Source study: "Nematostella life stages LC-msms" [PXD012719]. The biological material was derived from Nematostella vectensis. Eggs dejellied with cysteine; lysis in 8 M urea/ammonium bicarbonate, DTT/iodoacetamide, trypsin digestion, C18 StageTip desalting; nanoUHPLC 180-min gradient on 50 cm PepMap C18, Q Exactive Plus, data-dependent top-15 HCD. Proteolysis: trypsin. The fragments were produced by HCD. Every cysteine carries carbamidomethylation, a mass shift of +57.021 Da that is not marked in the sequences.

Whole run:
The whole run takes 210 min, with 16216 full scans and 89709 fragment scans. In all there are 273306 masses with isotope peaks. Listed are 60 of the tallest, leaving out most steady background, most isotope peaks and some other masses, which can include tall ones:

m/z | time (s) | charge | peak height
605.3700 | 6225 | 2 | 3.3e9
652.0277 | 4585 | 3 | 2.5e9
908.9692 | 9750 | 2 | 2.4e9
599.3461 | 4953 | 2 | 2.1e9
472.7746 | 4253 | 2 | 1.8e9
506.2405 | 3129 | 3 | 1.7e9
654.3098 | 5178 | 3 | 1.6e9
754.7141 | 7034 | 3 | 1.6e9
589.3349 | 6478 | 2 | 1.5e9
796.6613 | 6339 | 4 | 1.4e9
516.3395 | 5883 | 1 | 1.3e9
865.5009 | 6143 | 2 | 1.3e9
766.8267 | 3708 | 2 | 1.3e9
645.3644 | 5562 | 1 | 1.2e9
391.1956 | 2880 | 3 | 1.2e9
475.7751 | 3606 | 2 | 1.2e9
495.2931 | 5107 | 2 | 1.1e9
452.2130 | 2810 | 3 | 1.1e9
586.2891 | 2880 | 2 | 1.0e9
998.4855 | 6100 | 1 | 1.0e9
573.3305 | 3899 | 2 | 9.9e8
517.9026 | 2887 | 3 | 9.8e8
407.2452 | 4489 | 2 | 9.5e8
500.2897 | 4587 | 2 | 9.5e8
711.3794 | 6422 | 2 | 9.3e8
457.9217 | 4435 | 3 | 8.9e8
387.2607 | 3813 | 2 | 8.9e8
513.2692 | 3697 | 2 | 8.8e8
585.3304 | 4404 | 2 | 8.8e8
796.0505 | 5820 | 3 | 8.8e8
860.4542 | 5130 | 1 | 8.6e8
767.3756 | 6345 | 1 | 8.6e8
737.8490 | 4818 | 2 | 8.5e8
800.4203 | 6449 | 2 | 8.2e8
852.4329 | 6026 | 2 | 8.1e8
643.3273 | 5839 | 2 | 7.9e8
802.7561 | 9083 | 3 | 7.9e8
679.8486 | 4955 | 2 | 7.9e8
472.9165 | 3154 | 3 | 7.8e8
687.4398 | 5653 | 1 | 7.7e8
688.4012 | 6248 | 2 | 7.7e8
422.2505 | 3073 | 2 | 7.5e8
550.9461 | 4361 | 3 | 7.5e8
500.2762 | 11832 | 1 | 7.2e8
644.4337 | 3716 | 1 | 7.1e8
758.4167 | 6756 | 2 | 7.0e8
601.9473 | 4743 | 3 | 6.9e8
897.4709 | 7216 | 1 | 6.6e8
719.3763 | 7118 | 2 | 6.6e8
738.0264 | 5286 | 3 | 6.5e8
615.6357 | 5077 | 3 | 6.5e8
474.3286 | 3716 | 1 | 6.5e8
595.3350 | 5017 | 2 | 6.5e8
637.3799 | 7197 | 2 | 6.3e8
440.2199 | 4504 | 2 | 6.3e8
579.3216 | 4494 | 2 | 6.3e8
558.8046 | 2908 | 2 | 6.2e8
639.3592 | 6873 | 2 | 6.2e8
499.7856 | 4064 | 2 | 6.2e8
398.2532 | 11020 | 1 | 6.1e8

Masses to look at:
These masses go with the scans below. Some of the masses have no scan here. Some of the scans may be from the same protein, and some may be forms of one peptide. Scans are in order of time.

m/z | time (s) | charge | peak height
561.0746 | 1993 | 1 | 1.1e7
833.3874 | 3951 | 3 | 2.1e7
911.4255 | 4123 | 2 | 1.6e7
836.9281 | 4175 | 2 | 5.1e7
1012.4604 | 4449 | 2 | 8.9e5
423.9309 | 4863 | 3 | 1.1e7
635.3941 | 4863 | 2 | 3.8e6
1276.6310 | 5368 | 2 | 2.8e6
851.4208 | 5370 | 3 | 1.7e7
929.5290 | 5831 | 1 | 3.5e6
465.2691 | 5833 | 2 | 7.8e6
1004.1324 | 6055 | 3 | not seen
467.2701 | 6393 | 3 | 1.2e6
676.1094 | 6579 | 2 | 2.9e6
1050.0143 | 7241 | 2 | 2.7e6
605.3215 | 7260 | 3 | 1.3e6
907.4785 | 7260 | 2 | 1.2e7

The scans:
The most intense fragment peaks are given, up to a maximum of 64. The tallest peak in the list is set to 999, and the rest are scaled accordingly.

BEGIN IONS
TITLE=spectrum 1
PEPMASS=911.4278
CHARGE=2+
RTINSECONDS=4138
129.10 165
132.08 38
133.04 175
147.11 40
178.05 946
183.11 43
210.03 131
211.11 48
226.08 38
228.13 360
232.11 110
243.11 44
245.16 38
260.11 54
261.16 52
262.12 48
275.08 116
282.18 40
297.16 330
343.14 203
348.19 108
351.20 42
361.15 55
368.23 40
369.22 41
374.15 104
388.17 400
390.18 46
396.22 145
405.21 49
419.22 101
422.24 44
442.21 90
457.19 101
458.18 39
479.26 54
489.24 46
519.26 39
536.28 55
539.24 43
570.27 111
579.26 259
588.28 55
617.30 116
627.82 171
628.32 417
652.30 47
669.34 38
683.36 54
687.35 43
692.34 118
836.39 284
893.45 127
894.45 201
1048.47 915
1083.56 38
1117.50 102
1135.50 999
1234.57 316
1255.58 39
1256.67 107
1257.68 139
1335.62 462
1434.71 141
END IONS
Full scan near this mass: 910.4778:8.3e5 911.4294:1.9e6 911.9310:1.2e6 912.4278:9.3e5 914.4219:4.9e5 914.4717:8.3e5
Annotated peaks: y1 +K (147.11), y3 +GG (261.16), y4 +S (348.19), y5 +A (419.22), y6 +C (579.26), y7 +L (692.34), y9 +GS (836.39), y11 +PD (1048.47), y12 +S (1135.50), y13 +V (1234.57), y14 +T (1335.62), b2 +LN (228.13), b3 +C (388.17), b5 +VT (588.28), b6 +V (687.35), y1-H2O (129.10), y12-H2O (1117.50), b2-NH3 (211.11), b5-H2O (570.27), b6-H2O (669.34), int(CV-CO) (232.11), int(CV) (260.11), int(NC) (275.08), int(CVT-H2O) (343.14), int(CVT) (361.15), int(NCV) (374.15), immonium C(cam) (133.04)
ID: LNCVTVSPDGSLCASGGK - almost certain, 99%
Source protein: Small ribosomal subunit protein RACK1 (NEMVEDRAFT_v1g167953, A7S9A5)

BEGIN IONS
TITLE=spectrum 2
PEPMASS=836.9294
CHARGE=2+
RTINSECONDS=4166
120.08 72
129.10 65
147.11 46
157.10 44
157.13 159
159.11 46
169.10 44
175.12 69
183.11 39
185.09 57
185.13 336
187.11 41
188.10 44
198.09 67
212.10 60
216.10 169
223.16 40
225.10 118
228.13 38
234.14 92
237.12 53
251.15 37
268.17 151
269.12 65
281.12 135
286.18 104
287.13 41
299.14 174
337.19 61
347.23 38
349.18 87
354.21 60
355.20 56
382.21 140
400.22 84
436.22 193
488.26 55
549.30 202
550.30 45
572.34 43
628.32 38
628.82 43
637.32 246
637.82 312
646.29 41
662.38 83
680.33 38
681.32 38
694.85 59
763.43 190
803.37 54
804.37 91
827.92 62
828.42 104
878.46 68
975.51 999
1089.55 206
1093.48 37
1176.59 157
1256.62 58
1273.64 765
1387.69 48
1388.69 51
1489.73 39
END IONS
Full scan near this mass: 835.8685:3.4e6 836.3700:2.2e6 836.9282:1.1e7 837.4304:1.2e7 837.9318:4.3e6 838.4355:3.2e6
Annotated peaks: y1 +R (175.12), y3 +SS (349.18), y4 +S (436.22), y5 +L (549.30), y6 +I (662.38), y7 +T (763.43), y8 +D (878.46), y9 +P (975.51), y9²⁺ (488.26), y10 +N (1089.55), y11 +S (1176.59), y12 +P (1273.64), y12²⁺ (637.32), y13 +N (1387.69), b2 +IA (185.13), b3 +T (286.18), b4 +N (400.22), y12-NH3 (1256.62), y12-H2O²⁺ (628.32), b3-H2O (268.17), b4-H2O (382.21), b7-H2O (680.33), b7-NH3 (681.32), a2 (157.13), precursor-H2O²⁺ (827.92), precursor-NH3²⁺ (828.42), int(PS-CO) (157.10), int(PS) (185.09), int(TN-CO) (188.10), int(TN-H2O) (198.09), int(NP) (212.10), int(TN) (216.10), int(ATN-H2O) (269.12), int(NPS-H2O) (281.12), int(ATN) (287.13), int(NPS) (299.14), y12-H2O²⁺ M+1 (628.82), y12²⁺ M+1 (637.82), y13 M+1 (1388.69)
ID: IATNPSNPDTILSSSR - almost certain, 99%
Source protein: Small ribosomal subunit protein RACK1 (NEMVEDRAFT_v1g167953, A7S9A5)

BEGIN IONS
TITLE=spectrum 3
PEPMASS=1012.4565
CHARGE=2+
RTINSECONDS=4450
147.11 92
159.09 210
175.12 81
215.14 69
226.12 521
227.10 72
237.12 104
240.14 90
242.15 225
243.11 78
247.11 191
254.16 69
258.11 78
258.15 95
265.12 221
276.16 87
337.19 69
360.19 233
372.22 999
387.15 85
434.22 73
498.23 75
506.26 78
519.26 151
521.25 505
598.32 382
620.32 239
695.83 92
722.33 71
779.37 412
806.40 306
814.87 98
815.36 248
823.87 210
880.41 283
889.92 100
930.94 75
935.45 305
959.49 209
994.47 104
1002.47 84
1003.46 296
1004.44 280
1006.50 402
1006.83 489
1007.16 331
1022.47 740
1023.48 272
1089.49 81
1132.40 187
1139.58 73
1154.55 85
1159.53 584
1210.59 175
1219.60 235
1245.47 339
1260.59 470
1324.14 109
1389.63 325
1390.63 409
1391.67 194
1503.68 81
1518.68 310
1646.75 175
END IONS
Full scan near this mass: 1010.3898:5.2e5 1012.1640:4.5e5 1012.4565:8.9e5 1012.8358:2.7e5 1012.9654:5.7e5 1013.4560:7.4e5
Annotated peaks: y1 +R (175.12), y3 +CV (434.22), y4 +S (521.25), y5 +V (620.32), y6 +W (806.40), y7 +E (935.45), y8 +S (1022.47), y9 +H (1159.53), y10 +T (1260.59), y11 +E (1389.63), y12 +E (1518.68), y13²⁺ +Q (823.87), y14²⁺ +I (880.41), y15²⁺ +T (930.94), b2 +YT (265.12), b4 +IQ (506.26), b8 (1002.47), b9 +S (1089.49), b12 +EWV (1503.68), y13-H2O²⁺ (814.87), y13-NH3²⁺ (815.36), b2-H2O (247.11), b3-H2O (360.19), a2 (237.12), precursor-H2O²⁺ (1003.46), int(TI) (215.14), int(IQ) (242.15), int(QE) (258.11), int(QEE) (387.15), immonium W (159.09), y11 M+1 (1390.63)
ID: YTIQEETHSEWVSCVR - highly likely, 90%
Source protein: Small ribosomal subunit protein RACK1 (NEMVEDRAFT_v1g167953, A7S9A5)

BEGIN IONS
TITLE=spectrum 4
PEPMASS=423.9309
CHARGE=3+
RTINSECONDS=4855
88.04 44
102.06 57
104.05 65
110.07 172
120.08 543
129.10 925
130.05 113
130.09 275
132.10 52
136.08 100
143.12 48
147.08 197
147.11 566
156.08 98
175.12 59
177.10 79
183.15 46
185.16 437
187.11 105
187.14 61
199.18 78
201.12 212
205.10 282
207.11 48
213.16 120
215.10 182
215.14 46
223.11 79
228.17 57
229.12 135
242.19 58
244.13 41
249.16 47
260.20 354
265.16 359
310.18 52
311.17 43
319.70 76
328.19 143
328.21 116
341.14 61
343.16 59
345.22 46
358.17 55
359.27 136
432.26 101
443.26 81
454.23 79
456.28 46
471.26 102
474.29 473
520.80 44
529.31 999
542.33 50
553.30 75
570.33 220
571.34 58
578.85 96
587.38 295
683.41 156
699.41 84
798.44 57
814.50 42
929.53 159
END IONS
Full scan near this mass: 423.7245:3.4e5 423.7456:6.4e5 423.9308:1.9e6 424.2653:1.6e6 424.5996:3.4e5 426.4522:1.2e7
Annotated peaks: y1 +K (147.11), y2 +I (260.20), y3 +V (359.27), y4 +D (474.29), y5 +L (587.38), y7 +NL (814.50), y8 +D (929.53), y9²⁺ +K (529.31), y10²⁺ +V (578.85), b2 +LV (213.16), b4 +KD (456.28), b5 +N (570.33), b6 +L (683.41), y1-H2O (129.10), y1-NH3 (130.09), y2-H2O (242.19), y9-NH3²⁺ (520.80), b5-NH3 (553.30), a2 (185.16), a5 (542.33), int(DV-CO) (187.11), int(LD-CO) (201.12), int(DV) (215.10), int(VK) (228.17), int(LD) (229.12), int(KD) (244.13), int(LDV) (328.19), int(DNL) (343.16), int(KDN) (358.17), int(KDNL) (471.26), immonium D (88.04)
ID: LVKDNLLDVIK - almost certain, 99%
Source protein: 6-phosphogluconolactonase (NEMVEDRAFT_v1g160554, A7RMK1)

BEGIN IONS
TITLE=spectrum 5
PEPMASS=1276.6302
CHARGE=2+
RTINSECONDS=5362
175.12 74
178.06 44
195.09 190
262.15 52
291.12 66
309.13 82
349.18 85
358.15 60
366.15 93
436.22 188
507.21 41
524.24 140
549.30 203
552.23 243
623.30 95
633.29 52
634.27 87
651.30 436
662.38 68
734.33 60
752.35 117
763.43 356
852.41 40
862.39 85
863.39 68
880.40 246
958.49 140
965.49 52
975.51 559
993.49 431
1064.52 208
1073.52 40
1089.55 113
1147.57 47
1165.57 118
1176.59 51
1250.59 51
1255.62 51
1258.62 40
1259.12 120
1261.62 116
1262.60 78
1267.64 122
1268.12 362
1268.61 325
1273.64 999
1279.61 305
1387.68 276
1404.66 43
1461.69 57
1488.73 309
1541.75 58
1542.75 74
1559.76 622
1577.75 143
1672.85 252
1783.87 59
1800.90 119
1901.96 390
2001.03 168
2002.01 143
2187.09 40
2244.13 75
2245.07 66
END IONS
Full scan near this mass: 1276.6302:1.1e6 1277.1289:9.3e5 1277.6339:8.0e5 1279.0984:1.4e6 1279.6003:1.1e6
Compared with scan 2, this peptide measures about 879.40 Da heavier. Shared peaks include scan 2's y5, y6, y7, y9, y10, y11, y12 and y13. Shifted by that mass: that scan's b2 to 1064.52 (b10 here), b3 to 1165.57 (b11 here), b4 to 1279.61 (b12 here).
Annotated peaks: y1 +R (175.12), y2 +S (262.15), y3 +S (349.18), y4 +S (436.22), y5 +L (549.30), y6 +I (662.38), y7 +T (763.43), y9 +PD (975.51), y10 +N (1089.55), y11 +S (1176.59), y12 +P (1273.64), y13 +N (1387.68), y14 +T (1488.73), y15 +A (1559.76), y16 +I (1672.85), y17 +Q (1800.90), y18 +T (1901.96), y19 +V (2001.03), y20 +W (2187.09), y21 +G (2244.13), b2 +GH (195.09), b3 +N (309.13), b4 +G (366.15), b5 +W (552.23), b6 +V (651.30), b7 +T (752.35), b8 +Q (880.40), b9 +I (993.49), b10 +A (1064.52), b11 +T (1165.57), b12 +N (1279.61), b15 +PSN (1577.75), y9-NH3 (958.49), y12-H2O (1255.62), y15-H2O (1541.75), y15-NH3 (1542.75), y17-NH3 (1783.87), b3-H2O (291.12), b6-H2O (633.29), b6-NH3 (634.27), b7-H2O (734.33), b8-H2O (862.39), b8-NH3 (863.39), b11-H2O (1147.57), b12-H2O (1261.62), b12-NH3 (1262.60), a5 (524.24), a6 (623.30), a8 (852.41), a9 (965.49), precursor-NH3²⁺ (1268.12), int(NGW) (358.15)
ID: GHNGWVTQIATNPSNPDTILSSSR - almost certain, 99%
Source protein: Small ribosomal subunit protein RACK1 (NEMVEDRAFT_v1g167953, A7S9A5)

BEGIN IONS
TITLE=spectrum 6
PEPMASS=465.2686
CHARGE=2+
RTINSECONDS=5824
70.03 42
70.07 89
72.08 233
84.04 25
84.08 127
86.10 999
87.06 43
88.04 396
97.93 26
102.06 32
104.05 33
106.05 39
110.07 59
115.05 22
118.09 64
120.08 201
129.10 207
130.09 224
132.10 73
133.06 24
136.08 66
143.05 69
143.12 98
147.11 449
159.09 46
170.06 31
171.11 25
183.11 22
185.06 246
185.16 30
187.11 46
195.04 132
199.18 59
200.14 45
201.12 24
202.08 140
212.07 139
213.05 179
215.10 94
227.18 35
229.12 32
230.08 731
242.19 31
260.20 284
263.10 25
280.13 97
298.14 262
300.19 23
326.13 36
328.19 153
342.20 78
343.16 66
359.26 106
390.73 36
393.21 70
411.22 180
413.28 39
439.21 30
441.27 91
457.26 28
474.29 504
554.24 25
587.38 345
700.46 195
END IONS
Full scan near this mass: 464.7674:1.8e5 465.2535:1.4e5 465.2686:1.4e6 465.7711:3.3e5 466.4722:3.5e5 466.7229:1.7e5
Compared with scan 4, this peptide measures about 340.25 Da lighter. Shared peaks include scan 4's y1, y2, y3, y4 and y5. Shifted by that mass: scan 4's b5 to 230.08 (b2 here), b6 to 343.16 (b3 here).
Annotated peaks: y1 +K (147.11), y2 +I (260.20), y3 +V (359.26), y4 +D (474.29), y5 +L (587.38), y6 +L (700.46), b2 +DN (230.08), b3 +L (343.16), y1-H2O (129.10), y1-NH3 (130.09), y2-H2O (242.19), y4-NH3 (457.26), b2-H2O (212.07), b2-NH3 (213.05), b3-NH3 (326.13), b4-NH3 (439.21), b5-NH3 (554.24), a1 (88.04), a2 (202.08), int(DV-CO) (187.11), int(LL-CO) (199.18), int(LD-CO) (201.12), int(DV) (215.10), int(LL) (227.18), int(LD) (229.12), int(LDV) (328.19), int(LLD) (342.20), int(LLDV) (441.27), immonium V (72.08), immonium K-NH3 (84.08), immonium L/I (86.10), immonium N (87.06)
ID: DNLLDVIK - almost certain, 99%
Source protein: 6-phosphogluconolactonase (NEMVEDRAFT_v1g160554, A7RMK1)

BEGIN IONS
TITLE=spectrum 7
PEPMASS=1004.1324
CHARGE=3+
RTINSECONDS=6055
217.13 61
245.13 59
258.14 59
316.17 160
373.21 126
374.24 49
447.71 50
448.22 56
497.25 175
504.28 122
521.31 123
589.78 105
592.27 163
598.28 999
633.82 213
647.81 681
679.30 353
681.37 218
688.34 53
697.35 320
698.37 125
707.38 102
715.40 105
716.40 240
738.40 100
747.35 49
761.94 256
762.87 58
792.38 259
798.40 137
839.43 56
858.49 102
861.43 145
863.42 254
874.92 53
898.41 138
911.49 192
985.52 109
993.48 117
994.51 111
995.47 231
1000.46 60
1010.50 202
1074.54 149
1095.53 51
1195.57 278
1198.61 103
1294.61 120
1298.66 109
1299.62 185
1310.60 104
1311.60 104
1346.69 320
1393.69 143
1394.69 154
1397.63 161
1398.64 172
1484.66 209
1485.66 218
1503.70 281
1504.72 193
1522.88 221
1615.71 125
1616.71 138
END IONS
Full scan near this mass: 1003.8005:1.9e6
Annotated peaks: y3 +WDK (448.22), y5 +GS (592.27), y6 +S (679.30), y7 +L (792.38), y8 +A (863.42), y9 +F (1010.50), y12 +DGQ (1310.60), y13 +S (1397.63), y14 +S (1484.66), y15 +M (1615.71), b7 (747.35), b8²⁺ +F (447.71), b9 +V (993.48), b9²⁺ (497.25), b11 +SD (1195.57), b11²⁺ (598.28), b12 +V (1294.61), b12²⁺ (647.81), b13 +V (1393.69), b13²⁺ (697.35), b14²⁺ +M (762.87), b13-H2O²⁺ (688.34), b17-H2O²⁺ (898.41), int(LSG) (258.14), y12 M+1 (1311.60), b13 M+1 (1394.69), y13 M+1 (1398.64), y14 M+1 (1485.66), y15 M+1 (1616.71)
ID: SLTGHNHFVSDVVMSSDGQFALSGSWDK at M+2 - almost certain, 99%
Source protein: Small ribosomal subunit protein RACK1 (NEMVEDRAFT_v1g167953, A7S9A5)

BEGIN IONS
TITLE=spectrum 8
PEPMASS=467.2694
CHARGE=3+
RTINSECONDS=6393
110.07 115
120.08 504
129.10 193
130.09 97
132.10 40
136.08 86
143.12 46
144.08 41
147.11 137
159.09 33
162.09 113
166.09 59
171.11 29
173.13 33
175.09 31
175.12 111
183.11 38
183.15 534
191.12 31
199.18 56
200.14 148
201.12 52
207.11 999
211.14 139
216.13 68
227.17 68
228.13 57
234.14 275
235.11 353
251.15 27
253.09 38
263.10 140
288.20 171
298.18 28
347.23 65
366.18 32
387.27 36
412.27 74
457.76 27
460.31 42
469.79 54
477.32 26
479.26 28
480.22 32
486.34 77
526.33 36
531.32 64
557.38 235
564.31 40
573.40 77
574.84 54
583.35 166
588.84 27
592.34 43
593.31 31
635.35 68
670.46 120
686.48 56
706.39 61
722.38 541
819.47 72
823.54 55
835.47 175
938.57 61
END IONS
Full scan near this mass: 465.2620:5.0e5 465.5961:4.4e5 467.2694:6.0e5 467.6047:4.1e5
Annotated peaks: y1 +K (147.11), y2 +S (234.14), y3 +I (347.23), y4 +L (460.31), y5 +L (573.40), y6 +L (686.48), y7 +H (823.54), y7²⁺ (412.27), y8 +D (938.57), y8²⁺ (469.79), y9²⁺ +L (526.33), y10²⁺ +N (583.35), b2 +SF (235.11), y1-H2O (129.10), y1-NH3 (130.09), y2-H2O (216.13), a2 (207.11), int(IS-CO) (173.13), int(IS-H2O) (183.11), int(LL-CO) (199.18), int(NL-CO) (200.14), int(IS) (201.12), int(LL) (227.17), int(NL) (228.13), int(HL) (251.15), int(DH) (253.09), int(LDH) (366.18), int(HLLL) (477.32), int(LDHL) (479.26), int(NLDH) (480.22), immonium H (110.07), immonium F (120.08)
ID: SFNLDHLLLISK - almost certain, 99%
Source protein: Protein BCCIP homolog (NEMVEDRAFT_v1g81518, A7RGT4)

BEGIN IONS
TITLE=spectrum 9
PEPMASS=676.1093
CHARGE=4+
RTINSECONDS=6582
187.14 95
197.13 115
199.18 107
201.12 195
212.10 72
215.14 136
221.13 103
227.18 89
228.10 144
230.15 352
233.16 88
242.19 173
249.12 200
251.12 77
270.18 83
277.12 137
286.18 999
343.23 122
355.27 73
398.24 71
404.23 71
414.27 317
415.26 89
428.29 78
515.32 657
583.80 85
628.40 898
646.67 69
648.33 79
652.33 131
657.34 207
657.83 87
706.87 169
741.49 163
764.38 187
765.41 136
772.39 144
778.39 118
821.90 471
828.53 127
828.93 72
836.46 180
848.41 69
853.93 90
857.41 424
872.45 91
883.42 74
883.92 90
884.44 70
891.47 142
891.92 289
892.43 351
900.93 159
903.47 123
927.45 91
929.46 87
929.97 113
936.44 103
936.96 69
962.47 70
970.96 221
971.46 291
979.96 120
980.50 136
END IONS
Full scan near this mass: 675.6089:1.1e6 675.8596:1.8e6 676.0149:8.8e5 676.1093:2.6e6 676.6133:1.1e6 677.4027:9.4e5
Annotated peaks: y3 +PGL (286.18), y4 +K (414.27), y5 +T (515.32), y6 +L (628.40), y7 +L (741.49), b2 +LK (242.19), b3 +L (355.27), b9 (980.50), b10²⁺ +W (583.80), b11²⁺ +F (657.34), b12²⁺ +V (706.87), b13²⁺ +D (764.38), b14²⁺ +D (821.90), b15²⁺ +A (857.41), b16²⁺ +S (900.93), b17²⁺ +A (936.44), b18²⁺ +S (979.96), b11-H2O²⁺ (648.33), b15-H2O²⁺ (848.41), b16-H2O²⁺ (891.92), b16-NH3²⁺ (892.43), b17-H2O²⁺ (927.45), b18-H2O²⁺ (970.96), b18-NH3²⁺ (971.46), int(LT-CO) (187.14), int(LT-H2O) (197.13), int(LL-CO) (199.18), int(SL) (201.12), int(LT) (215.14), int(LL) (227.18), int(TK) (230.15), int(KLT) (343.23)
ID: LKLTNGDTHWFVDDASASLLTKPGL at M+2 - almost certain, 99%
Source protein: 6-phosphogluconolactonase (NEMVEDRAFT_v1g160554, A7RMK1)

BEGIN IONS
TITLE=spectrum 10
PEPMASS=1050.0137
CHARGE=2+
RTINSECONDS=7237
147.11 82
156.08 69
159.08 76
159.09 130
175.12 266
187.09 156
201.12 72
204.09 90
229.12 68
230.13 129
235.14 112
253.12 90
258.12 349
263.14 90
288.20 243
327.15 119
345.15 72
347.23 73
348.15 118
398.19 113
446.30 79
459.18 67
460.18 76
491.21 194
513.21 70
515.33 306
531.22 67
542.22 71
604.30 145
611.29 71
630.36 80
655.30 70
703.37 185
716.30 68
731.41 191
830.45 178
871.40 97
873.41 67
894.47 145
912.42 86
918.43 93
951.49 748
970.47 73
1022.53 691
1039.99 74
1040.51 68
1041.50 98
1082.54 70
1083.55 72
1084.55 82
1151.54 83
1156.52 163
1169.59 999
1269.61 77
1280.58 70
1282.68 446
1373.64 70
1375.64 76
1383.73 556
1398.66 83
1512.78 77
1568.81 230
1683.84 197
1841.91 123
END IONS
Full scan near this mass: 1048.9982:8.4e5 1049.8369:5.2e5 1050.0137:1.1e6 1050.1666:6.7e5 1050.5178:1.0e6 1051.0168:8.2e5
Annotated peaks: y1 +R (175.12), y2 +I (288.20), y4 +NL (515.33), y5 +D (630.36), y6 +T (731.41), y7 +Y (894.47), y8 +G (951.49), y9 +A (1022.53), y10 +F (1169.59), y11 +L (1282.68), y12 +T (1383.73), y14 +GQ (1568.81), y15 +D (1683.84), y17 +SA (1841.91), b2 +AW (258.12), b3 +S (345.15), b5 +AD (531.22), b7 +GQ (716.30), b3-H2O (327.15), b4-H2O (398.19), b5-H2O (513.21), b9-H2O (912.42), a2 (230.13), precursor-NH3²⁺ (1041.50), int(SA) (159.08), int(WSAD) (460.18), immonium W (159.09)
ID: AWSADGQTLFAGYTDNLIR - almost certain, 99%
Source protein: Small ribosomal subunit protein RACK1 (NEMVEDRAFT_v1g167953, A7S9A5)

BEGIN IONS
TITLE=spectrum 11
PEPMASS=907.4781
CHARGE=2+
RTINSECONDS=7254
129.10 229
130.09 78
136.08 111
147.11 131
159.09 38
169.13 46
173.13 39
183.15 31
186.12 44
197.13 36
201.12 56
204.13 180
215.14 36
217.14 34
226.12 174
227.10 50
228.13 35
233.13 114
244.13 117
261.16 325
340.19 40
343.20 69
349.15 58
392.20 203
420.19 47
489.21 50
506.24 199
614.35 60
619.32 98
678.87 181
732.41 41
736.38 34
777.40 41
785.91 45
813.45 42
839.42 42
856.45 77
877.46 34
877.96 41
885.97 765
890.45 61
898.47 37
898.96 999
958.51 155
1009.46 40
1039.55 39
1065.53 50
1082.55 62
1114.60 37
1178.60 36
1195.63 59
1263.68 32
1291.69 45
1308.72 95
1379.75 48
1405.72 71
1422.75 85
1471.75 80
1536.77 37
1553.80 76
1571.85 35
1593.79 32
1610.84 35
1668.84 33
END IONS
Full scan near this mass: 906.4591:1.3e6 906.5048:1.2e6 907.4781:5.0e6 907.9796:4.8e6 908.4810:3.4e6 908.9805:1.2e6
Annotated peaks: y1 +K (147.11), y2 +G (204.13), y3 +G (261.16), y4 +M (392.20), y5 +N (506.24), y6 +I (619.32), y7 +I (732.41), y9 +PE (958.51), y10 +R (1114.60), y11²⁺ +L (614.35), y12²⁺ +E (678.87), y13 +D (1471.75), y13²⁺ (736.38), y14²⁺ +V (785.91), b2 +(+43.01)-SL (244.13), b3 +V (343.20), b7 (856.45), b9 +PE (1082.55), b10 +I (1195.63), b11 +I (1308.72), b12 +N (1422.75), b13 +M (1553.80), b13²⁺ (777.40), b14 +G (1610.84), y1-H2O (129.10), y1-NH3 (130.09), y2-H2O (186.12), y5-NH3 (489.21), b2-H2O (226.12), b7-NH3 (839.42), b9-NH3 (1065.53), b10-NH3 (1178.60), b11-NH3 (1291.69), b12-NH3 (1405.72), b13-NH3 (1536.77), b14-NH3 (1593.79), precursor-H2O²⁺ (898.47), precursor-NH3²⁺ (898.96), int(PE) (227.10), int(IN) (228.13), int(PEI) (340.19)
ID: (+43.01)-SLVDELRPEIINMGGK - more likely than not, 80%
Source protein: Small ribosomal subunit protein RACK1 (NEMVEDRAFT_v1g167953, A7S9A5), if the peptide is right

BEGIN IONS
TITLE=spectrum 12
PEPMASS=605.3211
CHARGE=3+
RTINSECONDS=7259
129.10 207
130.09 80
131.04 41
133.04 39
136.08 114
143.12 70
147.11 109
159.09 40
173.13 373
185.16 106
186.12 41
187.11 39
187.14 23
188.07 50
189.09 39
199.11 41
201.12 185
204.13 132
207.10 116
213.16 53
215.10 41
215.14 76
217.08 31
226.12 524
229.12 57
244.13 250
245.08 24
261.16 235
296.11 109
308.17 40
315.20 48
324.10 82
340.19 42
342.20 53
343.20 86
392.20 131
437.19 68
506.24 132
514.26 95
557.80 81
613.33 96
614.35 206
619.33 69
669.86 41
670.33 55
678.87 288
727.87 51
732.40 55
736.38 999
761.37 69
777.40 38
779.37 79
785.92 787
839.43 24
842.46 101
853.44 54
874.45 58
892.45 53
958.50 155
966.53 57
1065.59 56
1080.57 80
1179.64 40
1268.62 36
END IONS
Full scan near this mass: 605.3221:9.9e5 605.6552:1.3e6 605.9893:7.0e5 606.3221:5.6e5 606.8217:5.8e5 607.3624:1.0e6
Annotated peaks: y1 +K (147.11), y2 +G (204.13), y3 +G (261.16), y4 +M (392.20), y5 +N (506.24), y6 +I (619.33), y7 +I (732.40), y9 +PE (958.50), y10²⁺ +R (557.80), y11²⁺ +L (614.35), y12²⁺ +E (678.87), y13²⁺ +D (736.38), y14²⁺ +V (785.92), y15²⁺ +L (842.46), b1 +(+43.01)-S (131.04), b2 +L (244.13), b3 +V (343.20), b13²⁺ (777.40), y1-H2O (129.10), y1-NH3 (130.09), y2-H2O (186.12), y2-NH3 (187.11), y12-H2O²⁺ (669.86), y13-NH3²⁺ (727.87), b2-H2O (226.12), b7-NH3 (839.43), a3 (315.20), int(LV-CO) (185.16), int(LV) (213.16), int(VD) (215.10), int(DE-CO) (217.08), int(DE) (245.08), int(PEI) (340.19), int(DELR) (514.26)
ID: (+43.01)-SLVDELRPEIINMGGK - highly likely, 90%
Source protein: Small ribosomal subunit protein RACK1 (NEMVEDRAFT_v1g167953, A7S9A5)

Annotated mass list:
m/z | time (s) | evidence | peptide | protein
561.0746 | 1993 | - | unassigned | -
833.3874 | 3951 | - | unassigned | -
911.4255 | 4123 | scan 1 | LNCVTVSPDGSLCASGGK | Small ribosomal subunit protein RACK1 (A7S9A5)
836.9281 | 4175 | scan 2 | IATNPSNPDTILSSSR | Small ribosomal subunit protein RACK1 (A7S9A5)
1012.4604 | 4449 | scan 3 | YTIQEETHSEWVSCVR | Small ribosomal subunit protein RACK1 (A7S9A5)
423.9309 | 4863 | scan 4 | LVKDNLLDVIK | 6-phosphogluconolactonase (A7RMK1)
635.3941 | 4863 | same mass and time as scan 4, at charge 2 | LVKDNLLDVIK | 6-phosphogluconolactonase (A7RMK1)
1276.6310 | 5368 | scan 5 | GHNGWVTQIATNPSNPDTILSSSR | Small ribosomal subunit protein RACK1 (A7S9A5)
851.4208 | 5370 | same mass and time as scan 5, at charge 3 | GHNGWVTQIATNPSNPDTILSSSR | Small ribosomal subunit protein RACK1 (A7S9A5)
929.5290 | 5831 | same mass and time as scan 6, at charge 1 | DNLLDVIK | 6-phosphogluconolactonase (A7RMK1)
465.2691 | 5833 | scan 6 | DNLLDVIK | 6-phosphogluconolactonase (A7RMK1)
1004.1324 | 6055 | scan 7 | SLTGHNHFVSDVVMSSDGQFALSGSWDK at M+2 | Small ribosomal subunit protein RACK1 (A7S9A5)
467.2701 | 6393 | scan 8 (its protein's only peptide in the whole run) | SFNLDHLLLISK | Protein BCCIP homolog (A7RGT4) (rests on one peptide)
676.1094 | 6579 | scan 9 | LKLTNGDTHWFVDDASASLLTKPGL at M+2 | 6-phosphogluconolactonase (A7RMK1)
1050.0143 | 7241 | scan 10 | AWSADGQTLFAGYTDNLIR | Small ribosomal subunit protein RACK1 (A7S9A5)
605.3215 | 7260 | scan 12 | (+43.01)-SLVDELRPEIINMGGK | Small ribosomal subunit protein RACK1 (A7S9A5)
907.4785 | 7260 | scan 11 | (+43.01)-SLVDELRPEIINMGGK (uncertain) | Small ribosomal subunit protein RACK1 (A7S9A5), if the peptide is right

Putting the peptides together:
- Scans 1, 2, 3, 5, 7, 10 and 12: 7 peptides of Small ribosomal subunit protein RACK1 (NEMVEDRAFT_v1g167953, A7S9A5). These scans cover residues 13-36, 58-85, 140-155, 195-212, 265-280 and 290-308 of its 315 residues. Scan 11 may belong here too.
- Scans 4, 6 and 9: 3 peptides of 6-phosphogluconolactonase (NEMVEDRAFT_v1g160554, A7RMK1). These scans cover residues 87-97 and 223-247 of its 247 residues.